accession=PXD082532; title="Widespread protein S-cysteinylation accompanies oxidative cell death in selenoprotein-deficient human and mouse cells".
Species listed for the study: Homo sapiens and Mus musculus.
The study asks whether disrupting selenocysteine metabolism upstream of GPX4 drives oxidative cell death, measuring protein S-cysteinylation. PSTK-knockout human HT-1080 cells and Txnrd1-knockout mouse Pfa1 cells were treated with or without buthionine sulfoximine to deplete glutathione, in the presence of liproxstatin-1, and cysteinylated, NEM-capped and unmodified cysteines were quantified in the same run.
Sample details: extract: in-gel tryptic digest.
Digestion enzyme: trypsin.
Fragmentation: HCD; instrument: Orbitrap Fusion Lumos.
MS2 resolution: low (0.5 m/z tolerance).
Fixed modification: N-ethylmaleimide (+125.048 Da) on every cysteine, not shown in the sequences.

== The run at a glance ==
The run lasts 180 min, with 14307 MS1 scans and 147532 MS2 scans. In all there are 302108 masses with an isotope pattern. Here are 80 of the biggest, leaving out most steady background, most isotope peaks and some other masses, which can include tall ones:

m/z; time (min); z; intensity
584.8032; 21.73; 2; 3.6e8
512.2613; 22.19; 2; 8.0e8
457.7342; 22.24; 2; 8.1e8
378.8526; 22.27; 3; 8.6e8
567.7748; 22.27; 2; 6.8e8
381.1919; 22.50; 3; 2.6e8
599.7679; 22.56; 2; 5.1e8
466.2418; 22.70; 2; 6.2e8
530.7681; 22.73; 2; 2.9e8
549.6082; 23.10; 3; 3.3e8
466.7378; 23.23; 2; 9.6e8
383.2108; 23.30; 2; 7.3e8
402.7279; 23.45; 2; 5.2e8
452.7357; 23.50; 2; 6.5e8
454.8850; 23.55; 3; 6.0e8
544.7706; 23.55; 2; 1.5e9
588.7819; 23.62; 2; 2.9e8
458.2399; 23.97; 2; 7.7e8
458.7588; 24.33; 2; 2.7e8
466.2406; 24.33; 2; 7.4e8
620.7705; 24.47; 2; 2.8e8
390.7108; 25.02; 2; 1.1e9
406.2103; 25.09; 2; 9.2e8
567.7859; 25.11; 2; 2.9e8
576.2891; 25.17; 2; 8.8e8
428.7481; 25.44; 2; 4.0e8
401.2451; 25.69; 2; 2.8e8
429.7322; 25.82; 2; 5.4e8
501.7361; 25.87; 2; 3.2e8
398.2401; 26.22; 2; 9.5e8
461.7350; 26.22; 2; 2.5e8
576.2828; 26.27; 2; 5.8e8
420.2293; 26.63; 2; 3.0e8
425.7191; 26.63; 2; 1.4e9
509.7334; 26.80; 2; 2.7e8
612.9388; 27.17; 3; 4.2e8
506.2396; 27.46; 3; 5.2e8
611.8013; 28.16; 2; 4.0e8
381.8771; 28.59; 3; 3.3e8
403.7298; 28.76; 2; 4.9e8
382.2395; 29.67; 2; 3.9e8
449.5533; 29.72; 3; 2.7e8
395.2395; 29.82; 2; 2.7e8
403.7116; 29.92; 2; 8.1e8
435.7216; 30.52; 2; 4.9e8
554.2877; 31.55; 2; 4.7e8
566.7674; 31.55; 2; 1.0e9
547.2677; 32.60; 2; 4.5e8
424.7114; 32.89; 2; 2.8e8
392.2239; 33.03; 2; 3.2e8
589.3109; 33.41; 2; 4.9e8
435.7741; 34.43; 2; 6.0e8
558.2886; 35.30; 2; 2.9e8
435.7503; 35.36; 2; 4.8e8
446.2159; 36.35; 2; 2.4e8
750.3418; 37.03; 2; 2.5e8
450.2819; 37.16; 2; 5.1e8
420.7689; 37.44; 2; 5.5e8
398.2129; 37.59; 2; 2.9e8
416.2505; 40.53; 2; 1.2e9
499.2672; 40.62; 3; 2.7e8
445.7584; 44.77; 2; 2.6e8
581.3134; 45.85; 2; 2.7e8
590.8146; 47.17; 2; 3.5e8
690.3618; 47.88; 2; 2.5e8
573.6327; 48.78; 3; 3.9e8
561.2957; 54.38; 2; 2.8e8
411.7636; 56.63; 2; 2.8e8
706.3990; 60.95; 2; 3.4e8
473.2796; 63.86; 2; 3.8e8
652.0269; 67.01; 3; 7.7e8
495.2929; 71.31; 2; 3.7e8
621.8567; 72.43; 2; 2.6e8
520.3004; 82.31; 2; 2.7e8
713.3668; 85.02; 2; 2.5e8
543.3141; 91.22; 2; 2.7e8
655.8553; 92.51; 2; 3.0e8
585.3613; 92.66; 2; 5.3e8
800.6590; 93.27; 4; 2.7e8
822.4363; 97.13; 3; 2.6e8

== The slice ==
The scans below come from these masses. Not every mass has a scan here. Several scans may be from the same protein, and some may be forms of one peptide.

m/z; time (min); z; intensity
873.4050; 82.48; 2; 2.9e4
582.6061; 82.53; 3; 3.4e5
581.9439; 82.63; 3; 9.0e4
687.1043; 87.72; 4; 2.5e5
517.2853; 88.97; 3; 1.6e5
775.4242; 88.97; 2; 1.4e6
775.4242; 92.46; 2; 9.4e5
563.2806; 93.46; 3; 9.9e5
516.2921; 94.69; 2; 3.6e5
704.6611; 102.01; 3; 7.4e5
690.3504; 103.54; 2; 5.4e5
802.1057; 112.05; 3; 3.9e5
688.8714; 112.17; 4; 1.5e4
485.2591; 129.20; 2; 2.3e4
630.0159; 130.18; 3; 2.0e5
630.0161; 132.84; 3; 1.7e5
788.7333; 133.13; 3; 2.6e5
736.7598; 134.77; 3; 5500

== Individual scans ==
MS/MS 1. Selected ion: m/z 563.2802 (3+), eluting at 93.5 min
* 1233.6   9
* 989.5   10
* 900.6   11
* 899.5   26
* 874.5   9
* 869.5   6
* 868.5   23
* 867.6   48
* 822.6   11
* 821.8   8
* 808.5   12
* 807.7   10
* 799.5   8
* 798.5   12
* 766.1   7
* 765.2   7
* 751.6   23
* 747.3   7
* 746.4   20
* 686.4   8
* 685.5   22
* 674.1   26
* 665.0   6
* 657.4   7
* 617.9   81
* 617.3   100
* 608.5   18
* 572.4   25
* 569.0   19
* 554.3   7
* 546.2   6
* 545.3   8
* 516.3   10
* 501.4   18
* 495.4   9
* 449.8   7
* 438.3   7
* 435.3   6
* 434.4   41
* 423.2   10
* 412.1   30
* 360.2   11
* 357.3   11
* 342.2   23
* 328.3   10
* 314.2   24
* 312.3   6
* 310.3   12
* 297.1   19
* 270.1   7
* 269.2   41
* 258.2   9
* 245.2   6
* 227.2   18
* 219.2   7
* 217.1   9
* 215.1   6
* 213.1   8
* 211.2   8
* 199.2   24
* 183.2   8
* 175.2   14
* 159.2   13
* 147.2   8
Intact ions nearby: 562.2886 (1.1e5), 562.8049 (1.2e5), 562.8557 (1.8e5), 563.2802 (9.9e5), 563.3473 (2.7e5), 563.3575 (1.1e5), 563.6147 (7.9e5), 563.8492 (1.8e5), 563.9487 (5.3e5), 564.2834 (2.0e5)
Candidate: CILPFDKETGFHR
Conf.: confident, 99%
Competing matches: none found
Protein: SRA stem-loop-interacting RNA-binding protein, mitochondrial (SLIRP, Q9GZT3, Homo sapiens)
Labelled peaks:
ion	m/z
y1	175.2
y2	312.3
a2	314.2
b2	342.2
y10(3+)	412.1
y11(3+)	449.8
y8(2+)	495.4
y4	516.3
y9(2+)	569.0
y10-H2O(2+)	608.5
y5 or y10(2+)	617.3
y11-H2O(2+)	665.0
y11(2+)	674.1
y6	746.4
y6 13C	747.3
y7	874.5
y8	989.5
y10	1233.6

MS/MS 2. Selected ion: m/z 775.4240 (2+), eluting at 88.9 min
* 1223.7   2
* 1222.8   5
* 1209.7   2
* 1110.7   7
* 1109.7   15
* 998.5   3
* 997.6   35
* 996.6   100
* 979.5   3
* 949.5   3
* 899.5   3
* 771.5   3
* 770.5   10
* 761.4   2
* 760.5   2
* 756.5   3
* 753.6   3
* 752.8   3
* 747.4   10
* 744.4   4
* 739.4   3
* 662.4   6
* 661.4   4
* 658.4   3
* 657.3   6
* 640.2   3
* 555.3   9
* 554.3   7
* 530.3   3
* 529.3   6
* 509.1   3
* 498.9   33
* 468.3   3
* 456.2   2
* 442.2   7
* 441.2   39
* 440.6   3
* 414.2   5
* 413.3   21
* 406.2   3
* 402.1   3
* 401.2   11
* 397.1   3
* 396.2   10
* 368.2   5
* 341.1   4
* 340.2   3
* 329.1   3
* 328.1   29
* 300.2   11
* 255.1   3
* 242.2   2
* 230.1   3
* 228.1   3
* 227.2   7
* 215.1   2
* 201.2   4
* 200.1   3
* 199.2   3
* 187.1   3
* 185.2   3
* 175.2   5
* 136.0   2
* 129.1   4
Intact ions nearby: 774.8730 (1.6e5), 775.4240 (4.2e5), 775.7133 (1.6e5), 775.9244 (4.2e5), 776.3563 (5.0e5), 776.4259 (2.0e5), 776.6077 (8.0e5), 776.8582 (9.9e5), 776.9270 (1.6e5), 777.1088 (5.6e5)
Candidate: CVILPEIQKPER
Conf.: confident, 99%
Competing matches: none found
Protein: Protein transport protein Sec61 subunit alpha isoform 1 (SEC61A1, P61619, Homo sapiens)
Labelled peaks:
ion	m/z
y1	175.2
a1	201.2
a2	300.2
b2	328.1
y3	401.2
y3 13C	402.1
a3	413.3
b3	441.2
b3 13C	442.2
y8(2+)	498.9
y4	529.3
y4 13C	530.3
b4	554.3
y9(2+)	555.3
y5	657.3
y5 13C	658.4
y11(2+)	661.4
y6	770.5
y6 13C	771.5
y7	899.5
y8-NH3	979.5
y8	996.6
y8 13C	997.6
y9	1109.7
y9 13C	1110.7
y10	1222.8
y10 13C	1223.7

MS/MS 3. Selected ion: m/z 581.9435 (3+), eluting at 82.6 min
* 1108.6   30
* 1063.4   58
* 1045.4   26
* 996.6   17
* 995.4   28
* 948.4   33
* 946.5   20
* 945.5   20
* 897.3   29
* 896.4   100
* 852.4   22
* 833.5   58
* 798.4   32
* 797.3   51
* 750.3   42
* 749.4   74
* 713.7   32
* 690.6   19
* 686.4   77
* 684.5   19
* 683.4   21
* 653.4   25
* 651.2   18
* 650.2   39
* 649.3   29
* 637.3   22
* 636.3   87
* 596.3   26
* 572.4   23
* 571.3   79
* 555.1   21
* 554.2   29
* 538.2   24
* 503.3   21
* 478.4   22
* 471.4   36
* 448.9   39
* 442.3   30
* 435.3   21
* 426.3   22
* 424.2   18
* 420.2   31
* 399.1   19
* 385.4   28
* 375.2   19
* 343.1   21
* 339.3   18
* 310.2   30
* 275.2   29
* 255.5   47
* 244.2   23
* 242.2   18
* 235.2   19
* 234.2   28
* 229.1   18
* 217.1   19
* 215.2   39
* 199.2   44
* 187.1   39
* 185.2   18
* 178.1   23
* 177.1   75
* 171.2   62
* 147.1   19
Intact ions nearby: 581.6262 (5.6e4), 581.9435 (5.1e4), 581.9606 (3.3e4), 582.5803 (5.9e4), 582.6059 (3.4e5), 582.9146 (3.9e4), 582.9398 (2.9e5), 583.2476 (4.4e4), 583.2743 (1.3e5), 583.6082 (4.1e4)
Candidate: CHHFFVVLSEADSK
Conf.: confident, 99%
Competing matches: none found
Protein: ATP-dependent clpX-like chaperone, mitochondrial (CLPX, O76031, Homo sapiens)
Labelled peaks:
ion	m/z
y1	147.1
y2-NH3	217.1
y2	234.2
y5(2+)	275.2
y7(2+)	375.2
y4	420.2
b10(3+)	442.3
b6(2+)	448.9
b3	503.3
y6	636.3
y6 13C	637.3
b4	650.2
b4 13C	651.2
y7	749.4
y7 13C	750.3
b5	797.3
b5 13C	798.4
b6	896.4
b6 13C	897.3
b7	995.4
b7 13C	996.6
b8	1108.6

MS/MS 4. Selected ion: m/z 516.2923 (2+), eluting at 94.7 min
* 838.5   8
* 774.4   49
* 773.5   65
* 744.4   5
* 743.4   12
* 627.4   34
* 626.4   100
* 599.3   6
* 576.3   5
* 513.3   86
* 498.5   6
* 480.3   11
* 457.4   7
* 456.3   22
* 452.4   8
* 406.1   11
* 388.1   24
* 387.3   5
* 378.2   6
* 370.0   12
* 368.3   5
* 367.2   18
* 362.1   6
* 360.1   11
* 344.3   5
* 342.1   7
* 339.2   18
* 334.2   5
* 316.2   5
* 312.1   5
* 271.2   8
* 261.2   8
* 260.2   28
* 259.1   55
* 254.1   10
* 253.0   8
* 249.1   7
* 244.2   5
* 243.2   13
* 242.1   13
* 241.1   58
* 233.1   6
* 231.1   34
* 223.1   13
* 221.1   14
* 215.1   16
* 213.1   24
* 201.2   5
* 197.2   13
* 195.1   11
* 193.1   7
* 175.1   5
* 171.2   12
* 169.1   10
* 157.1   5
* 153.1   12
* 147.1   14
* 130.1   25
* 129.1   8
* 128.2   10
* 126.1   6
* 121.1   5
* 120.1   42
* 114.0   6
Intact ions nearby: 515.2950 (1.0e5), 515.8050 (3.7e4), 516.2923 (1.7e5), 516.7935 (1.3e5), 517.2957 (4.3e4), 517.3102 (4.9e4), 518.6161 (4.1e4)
Candidate: [+42.0106]-DTFLGPVLK
Conf.: probable, 85%
Competing matches: none found
Protein: Nucleolar complex protein 2 homolog (NOC2L, Q9Y3T9, Homo sapiens)
Labelled peaks:
ion	m/z
F immonium	120.1
a1 or y1-NH3	130.1
y1	147.1
a2	231.1
b2-H2O	241.1
b2	259.1
y2	260.2
y3-NH3	342.1
a3	378.2
y7(2+)	387.3
b3-H2O	388.1
b3	406.1
y4	456.3
y4 13C	457.4
y5	513.3
b5	576.3
y6	626.4
y6 13C	627.4
y7	773.5

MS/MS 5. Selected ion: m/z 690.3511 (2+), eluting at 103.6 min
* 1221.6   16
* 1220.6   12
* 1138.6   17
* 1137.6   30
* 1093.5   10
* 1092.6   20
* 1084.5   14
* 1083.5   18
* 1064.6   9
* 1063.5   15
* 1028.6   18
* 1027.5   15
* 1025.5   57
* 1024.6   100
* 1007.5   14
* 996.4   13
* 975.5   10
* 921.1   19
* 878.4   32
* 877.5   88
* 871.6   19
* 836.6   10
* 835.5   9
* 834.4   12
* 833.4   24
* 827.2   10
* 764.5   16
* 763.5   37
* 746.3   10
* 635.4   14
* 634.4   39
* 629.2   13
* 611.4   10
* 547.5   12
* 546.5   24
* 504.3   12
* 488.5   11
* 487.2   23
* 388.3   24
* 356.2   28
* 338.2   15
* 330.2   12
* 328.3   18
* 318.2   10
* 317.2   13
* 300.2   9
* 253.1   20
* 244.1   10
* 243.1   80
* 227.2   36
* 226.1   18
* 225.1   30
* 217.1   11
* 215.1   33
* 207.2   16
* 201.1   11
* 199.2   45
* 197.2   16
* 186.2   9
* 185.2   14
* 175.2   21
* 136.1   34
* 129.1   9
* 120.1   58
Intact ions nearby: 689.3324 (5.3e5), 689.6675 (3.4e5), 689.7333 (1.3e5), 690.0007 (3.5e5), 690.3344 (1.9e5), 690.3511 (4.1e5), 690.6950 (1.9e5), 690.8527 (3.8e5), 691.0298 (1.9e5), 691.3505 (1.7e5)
Candidate: [+42.0106]-EALFNEFVAAAR
Conf.: possible, 50%
Competing matches: none found
Protein: Transcription elongation regulator 1 (TCERG1, O14776, Homo sapiens), if the peptide is right
Labelled peaks:
ion	m/z
F immonium	120.1
y1	175.2
a2	215.1
b2-H2O	225.1
b2	243.1
y3-NH3	300.2
y3	317.2
a3	328.3
b3-H2O	338.2
b3	356.2
y4	388.3
y5	487.2
y6	634.4
y6 13C	635.4
b6	746.3
y7	763.5
y7 13C	764.5
y8	877.5
y8 13C	878.4
b8-NH3	975.5
y9-NH3	1007.5
y9	1024.6
y9 13C	1025.5
b9	1063.5
b9 13C	1064.6
y10	1137.6
y10 13C	1138.6

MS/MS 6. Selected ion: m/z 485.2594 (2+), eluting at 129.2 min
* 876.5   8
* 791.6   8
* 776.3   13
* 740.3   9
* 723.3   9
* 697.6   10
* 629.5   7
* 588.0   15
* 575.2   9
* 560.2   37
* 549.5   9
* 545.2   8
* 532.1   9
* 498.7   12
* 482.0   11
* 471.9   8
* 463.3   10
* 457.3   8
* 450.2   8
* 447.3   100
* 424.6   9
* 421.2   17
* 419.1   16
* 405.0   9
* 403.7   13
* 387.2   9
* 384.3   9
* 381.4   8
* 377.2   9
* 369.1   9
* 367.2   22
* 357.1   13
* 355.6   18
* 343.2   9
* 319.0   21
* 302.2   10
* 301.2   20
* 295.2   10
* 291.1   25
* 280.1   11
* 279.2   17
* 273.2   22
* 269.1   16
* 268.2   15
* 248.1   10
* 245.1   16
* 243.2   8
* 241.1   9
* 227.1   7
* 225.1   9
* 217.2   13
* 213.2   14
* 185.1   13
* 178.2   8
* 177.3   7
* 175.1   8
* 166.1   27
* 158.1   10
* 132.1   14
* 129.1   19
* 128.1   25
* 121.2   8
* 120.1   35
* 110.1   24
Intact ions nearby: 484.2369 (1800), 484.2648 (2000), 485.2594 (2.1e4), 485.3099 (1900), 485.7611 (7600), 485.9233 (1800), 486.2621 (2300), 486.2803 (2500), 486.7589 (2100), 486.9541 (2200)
Candidate: unknown

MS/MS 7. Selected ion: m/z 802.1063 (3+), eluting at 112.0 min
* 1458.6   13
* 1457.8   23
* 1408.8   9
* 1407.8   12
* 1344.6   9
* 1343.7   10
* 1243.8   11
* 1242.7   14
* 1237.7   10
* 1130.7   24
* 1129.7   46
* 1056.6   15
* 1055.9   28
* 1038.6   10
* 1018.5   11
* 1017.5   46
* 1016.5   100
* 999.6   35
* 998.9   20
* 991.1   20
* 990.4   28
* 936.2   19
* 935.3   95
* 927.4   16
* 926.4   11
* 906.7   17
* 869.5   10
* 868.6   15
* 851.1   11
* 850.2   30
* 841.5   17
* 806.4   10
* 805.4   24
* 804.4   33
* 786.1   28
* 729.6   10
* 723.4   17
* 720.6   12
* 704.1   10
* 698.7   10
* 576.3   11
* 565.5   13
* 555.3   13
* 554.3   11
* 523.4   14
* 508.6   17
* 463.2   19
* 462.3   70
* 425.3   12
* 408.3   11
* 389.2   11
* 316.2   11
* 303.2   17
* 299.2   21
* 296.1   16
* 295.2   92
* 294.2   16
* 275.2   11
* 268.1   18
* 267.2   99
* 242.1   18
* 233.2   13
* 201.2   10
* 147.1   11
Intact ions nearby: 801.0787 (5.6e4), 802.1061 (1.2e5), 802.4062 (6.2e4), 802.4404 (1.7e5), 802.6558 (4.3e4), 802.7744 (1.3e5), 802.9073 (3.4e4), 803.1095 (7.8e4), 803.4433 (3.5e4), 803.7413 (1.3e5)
Candidate: FFLQGIQLNTILPDARDPAFK
Conf.: confident, 99%
Competing matches: none found
Protein: Lysosome-associated membrane glycoprotein 1 (LAMP1, P11279, Homo sapiens)
Labelled peaks:
ion	m/z
y1	147.1
a2	267.2
y2	294.2
b2	295.2
b3	408.3
y4	462.3
y4 13C	463.2
y10(2+)	565.5
b5-NH3	576.3
y19(3+)	704.1
y13-H2O(2+)	720.6
y13(2+)	729.6
y14(2+)	786.1
y7	804.4
y15(2+)	850.2
y16(2+)	906.7
y17(2+)	935.3
y9	1016.5
y9 13C	1017.5
y19(2+) or b19(2+)	1055.9
y10 or b20(2+)	1129.7
y11	1242.7
y11 13C	1243.8
y12	1343.7
y12 13C	1344.6
y13	1457.8
y13 13C	1458.6

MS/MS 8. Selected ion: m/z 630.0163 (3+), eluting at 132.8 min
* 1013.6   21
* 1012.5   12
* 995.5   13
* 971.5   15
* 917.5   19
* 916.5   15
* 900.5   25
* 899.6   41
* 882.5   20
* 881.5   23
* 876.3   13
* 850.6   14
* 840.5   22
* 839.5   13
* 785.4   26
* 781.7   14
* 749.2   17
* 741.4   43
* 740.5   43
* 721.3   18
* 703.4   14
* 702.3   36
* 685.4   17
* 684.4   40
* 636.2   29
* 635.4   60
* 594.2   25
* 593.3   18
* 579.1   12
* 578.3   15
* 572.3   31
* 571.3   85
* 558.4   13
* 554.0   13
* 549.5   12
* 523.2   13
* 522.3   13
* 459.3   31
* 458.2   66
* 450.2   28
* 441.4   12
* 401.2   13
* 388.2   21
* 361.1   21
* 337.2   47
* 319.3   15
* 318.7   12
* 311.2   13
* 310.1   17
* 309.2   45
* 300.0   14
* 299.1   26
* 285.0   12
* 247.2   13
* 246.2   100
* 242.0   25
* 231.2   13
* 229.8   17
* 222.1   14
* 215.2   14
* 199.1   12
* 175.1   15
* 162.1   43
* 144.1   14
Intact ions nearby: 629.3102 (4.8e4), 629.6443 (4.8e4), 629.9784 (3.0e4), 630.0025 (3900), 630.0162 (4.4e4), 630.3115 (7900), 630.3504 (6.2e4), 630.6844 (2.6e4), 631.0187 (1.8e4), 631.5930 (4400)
Candidate: [+42.0106]-FFLQGIQLNTILPDAR
Conf.: probable, 85%
Competing matches: none found
Protein: Lysosome-associated membrane glycoprotein 1 (LAMP1, P11279, Homo sapiens)
Labelled peaks:
ion	m/z
a1	162.1
y1	175.1
y4(2+)	229.8
y2	246.2
a2	309.2
b2	337.2
y3	361.1
b3 or y8(2+)	450.2
y4	458.2
y5	571.3
y5 13C	572.3
b4	578.3
b5	635.4
b5 13C	636.2
y6	684.4
y6 13C	685.4
y7	785.4
y8	899.6
y8 13C	900.5
y9-NH3	995.5
y9	1012.5

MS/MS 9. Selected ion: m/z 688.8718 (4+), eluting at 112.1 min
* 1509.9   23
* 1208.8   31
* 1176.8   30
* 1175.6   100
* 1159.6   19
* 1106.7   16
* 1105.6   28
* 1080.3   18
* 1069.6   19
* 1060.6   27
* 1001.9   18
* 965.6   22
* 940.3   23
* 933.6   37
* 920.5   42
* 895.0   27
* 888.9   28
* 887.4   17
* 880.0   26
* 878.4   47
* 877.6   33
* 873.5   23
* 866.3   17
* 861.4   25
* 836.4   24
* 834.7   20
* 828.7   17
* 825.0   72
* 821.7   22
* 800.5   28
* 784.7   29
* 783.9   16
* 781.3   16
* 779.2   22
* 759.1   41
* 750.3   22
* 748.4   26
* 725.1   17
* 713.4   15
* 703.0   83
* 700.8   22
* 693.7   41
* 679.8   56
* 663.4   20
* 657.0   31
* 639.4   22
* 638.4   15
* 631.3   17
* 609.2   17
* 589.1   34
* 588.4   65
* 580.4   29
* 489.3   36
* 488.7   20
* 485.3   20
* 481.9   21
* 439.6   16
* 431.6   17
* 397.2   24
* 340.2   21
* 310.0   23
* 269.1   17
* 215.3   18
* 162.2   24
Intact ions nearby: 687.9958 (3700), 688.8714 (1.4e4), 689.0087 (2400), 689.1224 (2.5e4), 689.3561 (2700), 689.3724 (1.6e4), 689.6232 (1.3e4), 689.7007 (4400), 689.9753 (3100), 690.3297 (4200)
Candidate: LPQYYIVVEMLEVPNKPTQLSYK
Conf.: probable, 90%
Competing matches: none found
Protein: Mediator of RNA polymerase II transcription subunit 14 (MED14, O60244, Homo sapiens)
Labelled peaks:
ion	m/z
y2	310.0
y3	397.2
b4-NH3	485.3
y10(2+)	588.4
y5	638.4
y13(2+)	759.1
y7	836.4
b7	877.6
y15-H2O(2+)	880.0
y15(2+)	888.9
b15(2+)	895.0
y9-H2O	1060.6
b9	1105.6
b9 13C	1106.7
y10	1175.6
y10 13C	1176.8

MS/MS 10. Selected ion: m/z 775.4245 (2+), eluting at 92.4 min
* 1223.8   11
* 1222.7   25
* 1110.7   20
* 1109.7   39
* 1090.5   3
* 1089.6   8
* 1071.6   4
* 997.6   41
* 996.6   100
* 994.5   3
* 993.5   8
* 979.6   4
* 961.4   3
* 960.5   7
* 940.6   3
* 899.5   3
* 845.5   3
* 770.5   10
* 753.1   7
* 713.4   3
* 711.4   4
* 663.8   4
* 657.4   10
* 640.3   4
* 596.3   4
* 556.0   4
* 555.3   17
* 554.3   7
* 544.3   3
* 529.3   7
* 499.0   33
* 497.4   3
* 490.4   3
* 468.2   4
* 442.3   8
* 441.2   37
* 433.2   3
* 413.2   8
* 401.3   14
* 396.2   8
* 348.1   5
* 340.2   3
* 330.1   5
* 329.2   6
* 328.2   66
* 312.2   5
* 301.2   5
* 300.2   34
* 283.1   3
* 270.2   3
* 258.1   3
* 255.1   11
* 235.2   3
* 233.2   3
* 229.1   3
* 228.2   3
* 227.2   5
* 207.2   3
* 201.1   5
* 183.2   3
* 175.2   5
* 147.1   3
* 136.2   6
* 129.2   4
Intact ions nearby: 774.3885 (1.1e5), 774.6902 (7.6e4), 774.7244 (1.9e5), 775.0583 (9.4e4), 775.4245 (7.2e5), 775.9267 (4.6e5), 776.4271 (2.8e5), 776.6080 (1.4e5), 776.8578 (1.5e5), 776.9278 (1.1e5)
The same precursor as scan 2, but 3 min later. Recurring here: that scan's y5, y6, y7, y8, y8(2+), y9, y9(2+) and y10.
Candidate: CVILPEIQKPER
Conf.: confident, 99%
Competing matches: none found
Protein: Protein transport protein Sec61 subunit alpha isoform 1 (SEC61A1, P61619, Homo sapiens)
Labelled peaks:
ion	m/z
y1	175.2
a1	201.1
a2	300.2
b2	328.2
y3	401.3
a3	413.2
b3	441.2
b3 13C	442.3
y8(2+)	499.0
y4	529.3
b4	554.3
y9(2+)	555.3
y5-NH3	640.3
y5	657.4
y6	770.5
y7	899.5
y8-NH3	979.6
y8	996.6
y8 13C	997.6
y9	1109.7
y9 13C	1110.7
y10	1222.7
y10 13C	1223.8

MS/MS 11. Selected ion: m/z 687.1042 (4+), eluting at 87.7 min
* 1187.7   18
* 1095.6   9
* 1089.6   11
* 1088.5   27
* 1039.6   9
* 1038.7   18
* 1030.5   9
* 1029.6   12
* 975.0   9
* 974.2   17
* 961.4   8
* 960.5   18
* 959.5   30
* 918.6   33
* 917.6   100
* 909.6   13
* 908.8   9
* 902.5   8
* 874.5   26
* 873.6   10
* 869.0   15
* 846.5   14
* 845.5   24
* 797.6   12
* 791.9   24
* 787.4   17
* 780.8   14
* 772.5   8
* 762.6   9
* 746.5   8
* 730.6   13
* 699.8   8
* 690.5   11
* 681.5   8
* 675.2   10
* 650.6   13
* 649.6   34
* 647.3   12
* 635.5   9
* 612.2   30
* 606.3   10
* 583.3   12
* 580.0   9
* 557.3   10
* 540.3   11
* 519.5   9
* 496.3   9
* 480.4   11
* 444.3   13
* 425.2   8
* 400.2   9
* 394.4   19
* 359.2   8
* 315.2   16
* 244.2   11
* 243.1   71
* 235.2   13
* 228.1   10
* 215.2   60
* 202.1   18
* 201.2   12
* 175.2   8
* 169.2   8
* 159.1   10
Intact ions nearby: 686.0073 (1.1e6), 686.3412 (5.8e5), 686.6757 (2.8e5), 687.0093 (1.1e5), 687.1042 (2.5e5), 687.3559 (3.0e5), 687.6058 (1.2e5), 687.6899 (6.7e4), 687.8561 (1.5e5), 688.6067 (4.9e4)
Candidate: LELSNLEIPHQGVQVEGDGFSHAIR
Conf.: confident, 99%
Competing matches: none found
Protein: Mediator of RNA polymerase II transcription subunit 14 (MED14, O60244, Homo sapiens)
Labelled peaks:
ion	m/z
y1	175.2
a2	215.2
b2	243.1
y3	359.2
y7(2+)	394.4
b4-H2O	425.2
y9(2+)	480.4
y4	496.3
b5-NH3	540.3
b5	557.3
y5	583.3
y17(3+)	612.2
y18(3+) or y12-H2O(2+)	649.6
y20(3+) or y6	730.6
y7	787.4
y16(2+)	869.0
y8	902.5
y17(2+)	917.6
y9	959.5
y9 13C	960.5
y18(2+)	974.2
y19(2+)	1038.7
y10	1088.5
y10 13C	1089.6
y11	1187.7

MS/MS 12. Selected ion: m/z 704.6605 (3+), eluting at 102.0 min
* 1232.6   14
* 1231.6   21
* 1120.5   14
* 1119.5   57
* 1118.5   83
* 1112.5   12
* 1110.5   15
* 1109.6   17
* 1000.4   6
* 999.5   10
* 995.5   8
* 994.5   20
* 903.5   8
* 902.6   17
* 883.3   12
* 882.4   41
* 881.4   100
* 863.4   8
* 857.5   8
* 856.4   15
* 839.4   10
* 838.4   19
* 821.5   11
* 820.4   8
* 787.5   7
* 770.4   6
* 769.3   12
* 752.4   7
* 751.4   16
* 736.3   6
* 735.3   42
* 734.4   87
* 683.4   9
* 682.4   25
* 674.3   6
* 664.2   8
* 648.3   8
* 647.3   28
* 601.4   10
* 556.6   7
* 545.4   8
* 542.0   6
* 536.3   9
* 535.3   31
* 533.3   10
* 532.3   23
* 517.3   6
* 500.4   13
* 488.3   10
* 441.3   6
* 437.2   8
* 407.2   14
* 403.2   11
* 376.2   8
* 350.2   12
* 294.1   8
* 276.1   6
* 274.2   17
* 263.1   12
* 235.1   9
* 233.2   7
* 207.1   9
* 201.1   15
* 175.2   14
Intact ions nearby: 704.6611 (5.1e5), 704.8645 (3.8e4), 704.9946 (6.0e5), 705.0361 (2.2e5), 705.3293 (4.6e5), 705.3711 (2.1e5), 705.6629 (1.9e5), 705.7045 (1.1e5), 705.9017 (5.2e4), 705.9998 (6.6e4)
Candidate: [+42.0106]-HNIQFSSFDIFSDEEVR
Conf.: probable, 85%
Competing matches: none found
Protein: Glutaredoxin-3 (GLRX3, O76003, Homo sapiens)
Labelled peaks:
ion	m/z
y1	175.2
y2	274.2
b2-H2O	276.1
b2	294.1
y3	403.2
b3	407.2
y7(2+)	441.3
b4-H2O	517.3
y4	532.3
y4 13C	533.3
b4	535.3
b4 13C	536.3
y5	647.3
y5 13C	648.3
b5	682.4
b5 13C	683.4
y6	734.4
y6 13C	735.3
b6-H2O	751.4
b6	769.3
b6 13C	770.4
b7-H2O	838.4
b7	856.4
b7 13C	857.5
y7-H2O	863.4
y7	881.4
y7 13C	882.4
y8	994.5
y8 13C	995.5
y9	1109.6
y9 13C	1110.5
b9	1118.5
b9 13C	1119.5
b10	1231.6
b10 13C	1232.6

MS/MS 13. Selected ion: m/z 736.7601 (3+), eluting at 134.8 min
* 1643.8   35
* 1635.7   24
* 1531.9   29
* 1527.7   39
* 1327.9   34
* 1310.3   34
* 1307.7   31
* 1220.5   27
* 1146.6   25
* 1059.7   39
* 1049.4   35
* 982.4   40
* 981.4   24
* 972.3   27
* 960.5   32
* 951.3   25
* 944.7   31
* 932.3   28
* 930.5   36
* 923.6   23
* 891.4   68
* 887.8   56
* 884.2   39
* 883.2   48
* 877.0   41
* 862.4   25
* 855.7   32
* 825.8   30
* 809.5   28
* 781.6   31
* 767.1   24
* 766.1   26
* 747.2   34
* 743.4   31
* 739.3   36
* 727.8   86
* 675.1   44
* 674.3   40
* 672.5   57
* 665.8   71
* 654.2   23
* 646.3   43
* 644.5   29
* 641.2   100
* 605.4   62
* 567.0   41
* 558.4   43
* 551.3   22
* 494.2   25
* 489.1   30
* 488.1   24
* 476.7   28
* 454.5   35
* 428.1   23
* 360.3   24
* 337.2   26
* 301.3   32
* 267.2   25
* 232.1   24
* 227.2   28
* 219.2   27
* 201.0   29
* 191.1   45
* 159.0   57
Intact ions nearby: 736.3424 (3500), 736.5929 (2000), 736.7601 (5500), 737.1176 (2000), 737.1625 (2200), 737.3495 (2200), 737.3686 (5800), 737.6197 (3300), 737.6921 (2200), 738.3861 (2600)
Candidate: unknown

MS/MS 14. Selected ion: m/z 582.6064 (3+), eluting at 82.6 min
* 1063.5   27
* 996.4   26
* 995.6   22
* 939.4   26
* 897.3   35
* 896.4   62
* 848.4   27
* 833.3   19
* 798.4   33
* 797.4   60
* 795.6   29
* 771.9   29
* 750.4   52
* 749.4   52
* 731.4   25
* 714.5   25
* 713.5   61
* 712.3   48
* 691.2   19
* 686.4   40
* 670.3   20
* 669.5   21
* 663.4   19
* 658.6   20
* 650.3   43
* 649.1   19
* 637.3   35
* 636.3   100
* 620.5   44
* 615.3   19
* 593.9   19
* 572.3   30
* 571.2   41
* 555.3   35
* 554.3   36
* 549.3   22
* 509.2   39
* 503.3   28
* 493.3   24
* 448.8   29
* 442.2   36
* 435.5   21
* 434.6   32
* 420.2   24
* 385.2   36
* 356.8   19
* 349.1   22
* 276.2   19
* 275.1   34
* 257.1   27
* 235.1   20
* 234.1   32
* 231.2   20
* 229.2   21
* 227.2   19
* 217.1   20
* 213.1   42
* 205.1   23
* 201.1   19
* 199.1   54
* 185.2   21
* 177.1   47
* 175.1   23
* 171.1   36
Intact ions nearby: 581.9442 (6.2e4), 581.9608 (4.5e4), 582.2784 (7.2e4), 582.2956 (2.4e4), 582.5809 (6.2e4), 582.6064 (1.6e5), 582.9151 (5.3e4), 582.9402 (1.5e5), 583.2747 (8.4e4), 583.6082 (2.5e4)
Candidate: CHHFFVVLSEADSK with an M+2 precursor
Conf.: probable, 90%
Competing matches: none found
Protein: ATP-dependent clpX-like chaperone, mitochondrial (CLPX, O76031, Homo sapiens)
Labelled peaks:
ion	m/z
a1	201.1
y2-NH3	217.1
y2	234.1
y3	349.1
y4	420.2
b6(2+)	448.8
b3	503.3
y5	549.3
y6	636.3
y6 13C	637.3
b4	650.3
y7-H2O	731.4
y7	749.4
b5	797.4
b5 13C	798.4
y8	848.4
b6	896.4
b6 13C	897.3
b7	995.6

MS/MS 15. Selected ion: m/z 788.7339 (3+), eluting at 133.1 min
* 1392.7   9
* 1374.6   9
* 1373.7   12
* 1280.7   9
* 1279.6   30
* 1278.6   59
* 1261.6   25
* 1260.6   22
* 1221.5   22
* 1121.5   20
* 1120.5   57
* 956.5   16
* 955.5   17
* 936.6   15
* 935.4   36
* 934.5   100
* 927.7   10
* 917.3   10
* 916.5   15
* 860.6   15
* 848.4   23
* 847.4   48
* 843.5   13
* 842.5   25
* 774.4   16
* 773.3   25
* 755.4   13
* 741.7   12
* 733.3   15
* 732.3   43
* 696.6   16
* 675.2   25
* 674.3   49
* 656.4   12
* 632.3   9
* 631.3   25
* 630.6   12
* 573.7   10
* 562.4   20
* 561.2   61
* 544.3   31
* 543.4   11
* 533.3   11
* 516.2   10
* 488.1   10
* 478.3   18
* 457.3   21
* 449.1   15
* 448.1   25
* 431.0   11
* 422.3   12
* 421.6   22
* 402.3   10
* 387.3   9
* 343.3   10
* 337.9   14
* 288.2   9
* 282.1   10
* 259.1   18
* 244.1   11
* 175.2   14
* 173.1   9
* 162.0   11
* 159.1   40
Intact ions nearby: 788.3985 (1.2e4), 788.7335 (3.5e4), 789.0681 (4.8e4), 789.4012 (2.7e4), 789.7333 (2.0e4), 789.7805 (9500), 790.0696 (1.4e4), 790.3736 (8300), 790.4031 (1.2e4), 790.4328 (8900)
Candidate: [+42.0106]-FSGNLLVSLLGTWSDTSSGGPAR
Conf.: possible, 45%
Competing matches: none found
Protein: Protein transport protein Sec61 subunit alpha isoform 1 (SEC61A1, P61619, Homo sapiens), if the peptide is right
Labelled peaks:
ion	m/z
W immonium	159.1
a1	162.0
y1	175.2
b2-H2O	259.1
y3	343.3
b4	448.1
y5	457.3
a5	533.3
y6	544.3
b5	561.2
b5 13C	562.4
y7	631.3
y7 13C	632.3
b6-H2O	656.4
b6	674.3
b6 13C	675.2
y14(2+)	696.6
y8	732.3
y8 13C	733.3
b7-H2O	755.4
b7	773.3
b7 13C	774.4
b8-H2O	842.5
b8-H2O 13C	843.5
y9	847.4
y9 13C	848.4
y10	934.5
y10 13C	935.4
b9-H2O	955.5
y11	1120.5
y11 13C	1121.5
y12	1221.5
y13-H2O	1260.6
y13	1278.6
y13 13C	1279.6
y14-H2O	1373.7
y14-H2O 13C	1374.6

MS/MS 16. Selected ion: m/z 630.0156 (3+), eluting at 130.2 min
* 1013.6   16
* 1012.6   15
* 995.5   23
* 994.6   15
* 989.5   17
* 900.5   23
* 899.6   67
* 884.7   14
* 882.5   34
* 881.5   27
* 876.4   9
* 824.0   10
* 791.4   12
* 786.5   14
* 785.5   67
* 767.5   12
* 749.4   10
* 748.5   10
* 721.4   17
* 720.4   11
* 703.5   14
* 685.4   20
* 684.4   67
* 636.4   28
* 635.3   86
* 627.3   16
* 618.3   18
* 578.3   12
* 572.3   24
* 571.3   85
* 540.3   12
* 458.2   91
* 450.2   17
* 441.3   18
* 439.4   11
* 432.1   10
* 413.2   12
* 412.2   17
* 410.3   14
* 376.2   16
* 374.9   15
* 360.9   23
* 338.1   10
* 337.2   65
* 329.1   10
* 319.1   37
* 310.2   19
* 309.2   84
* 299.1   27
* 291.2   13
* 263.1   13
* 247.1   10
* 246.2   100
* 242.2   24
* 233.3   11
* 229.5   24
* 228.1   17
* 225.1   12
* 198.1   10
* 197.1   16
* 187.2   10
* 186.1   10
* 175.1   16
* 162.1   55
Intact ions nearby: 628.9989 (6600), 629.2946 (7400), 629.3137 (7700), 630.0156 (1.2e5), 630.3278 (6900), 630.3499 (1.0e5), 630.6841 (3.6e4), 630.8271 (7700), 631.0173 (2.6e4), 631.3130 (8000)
The same precursor as scan 8, but 3 min earlier. Recurring here: scan 8's y1, y2, y4, y5, y6, y7, y8 and y9.
Candidate: [+42.0106]-FFLQGIQLNTILPDAR
Conf.: likely, 70%
Competing matches: none found
Protein: Lysosome-associated membrane glycoprotein 1 (LAMP1, P11279, Homo sapiens), if the peptide is right
Labelled peaks:
ion	m/z
a1	162.1
y1	175.1
y2	246.2
a2	309.2
b2-H2O	319.1
b2	337.2
b3 or y8(2+)	450.2
y4	458.2
y5	571.3
y5 13C	572.3
b4	578.3
y11(2+)	627.3
b5	635.3
b5 13C	636.4
y6	684.4
y6 13C	685.4
b6	748.5
y7	785.5
y7 13C	786.5
b7	876.4
y8	899.6
y8 13C	900.5
b8	989.5
y9-NH3	995.5
y9	1012.6

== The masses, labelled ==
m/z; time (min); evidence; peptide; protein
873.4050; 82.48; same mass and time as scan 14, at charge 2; CHHFFVVLSEADSK with an M+2 precursor; CLPX
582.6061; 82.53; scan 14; CHHFFVVLSEADSK with an M+2 precursor; CLPX
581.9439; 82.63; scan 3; CHHFFVVLSEADSK; CLPX
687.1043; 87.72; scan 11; LELSNLEIPHQGVQVEGDGFSHAIR; MED14
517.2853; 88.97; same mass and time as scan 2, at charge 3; CVILPEIQKPER; SEC61A1
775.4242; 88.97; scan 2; CVILPEIQKPER; SEC61A1
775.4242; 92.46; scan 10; CVILPEIQKPER; SEC61A1
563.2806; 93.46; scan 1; CILPFDKETGFHR; SLIRP
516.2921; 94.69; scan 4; [+42.0106]-DTFLGPVLK; NOC2L
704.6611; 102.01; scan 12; [+42.0106]-HNIQFSSFDIFSDEEVR; GLRX3
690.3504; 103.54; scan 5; [+42.0106]-EALFNEFVAAAR (uncertain); TCERG1, if the peptide is right
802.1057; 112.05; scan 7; FFLQGIQLNTILPDARDPAFK; LAMP1
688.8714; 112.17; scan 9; LPQYYIVVEMLEVPNKPTQLSYK; MED14
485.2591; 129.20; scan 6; not assigned; -
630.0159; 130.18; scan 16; [+42.0106]-FFLQGIQLNTILPDAR (uncertain); LAMP1, if the peptide is right
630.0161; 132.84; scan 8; [+42.0106]-FFLQGIQLNTILPDAR; LAMP1
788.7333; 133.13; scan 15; [+42.0106]-FSGNLLVSLLGTWSDTSSGGPAR (only a guess); SEC61A1, if the peptide is right
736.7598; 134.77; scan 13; not assigned; -

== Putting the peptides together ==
- Scans 7 and 8: 2 peptides of Lysosome-associated membrane glycoprotein 1 (LAMP1, P11279, Homo sapiens). These scans cover residues 299-319 of its 417 residues. Scan 16 may belong here too.
- Scans 9 and 11: 2 peptides of Mediator of RNA polymerase II transcription subunit 14 (MED14, O60244, Homo sapiens). These scans cover residues 545-567 and 659-683 of its 1454 residues.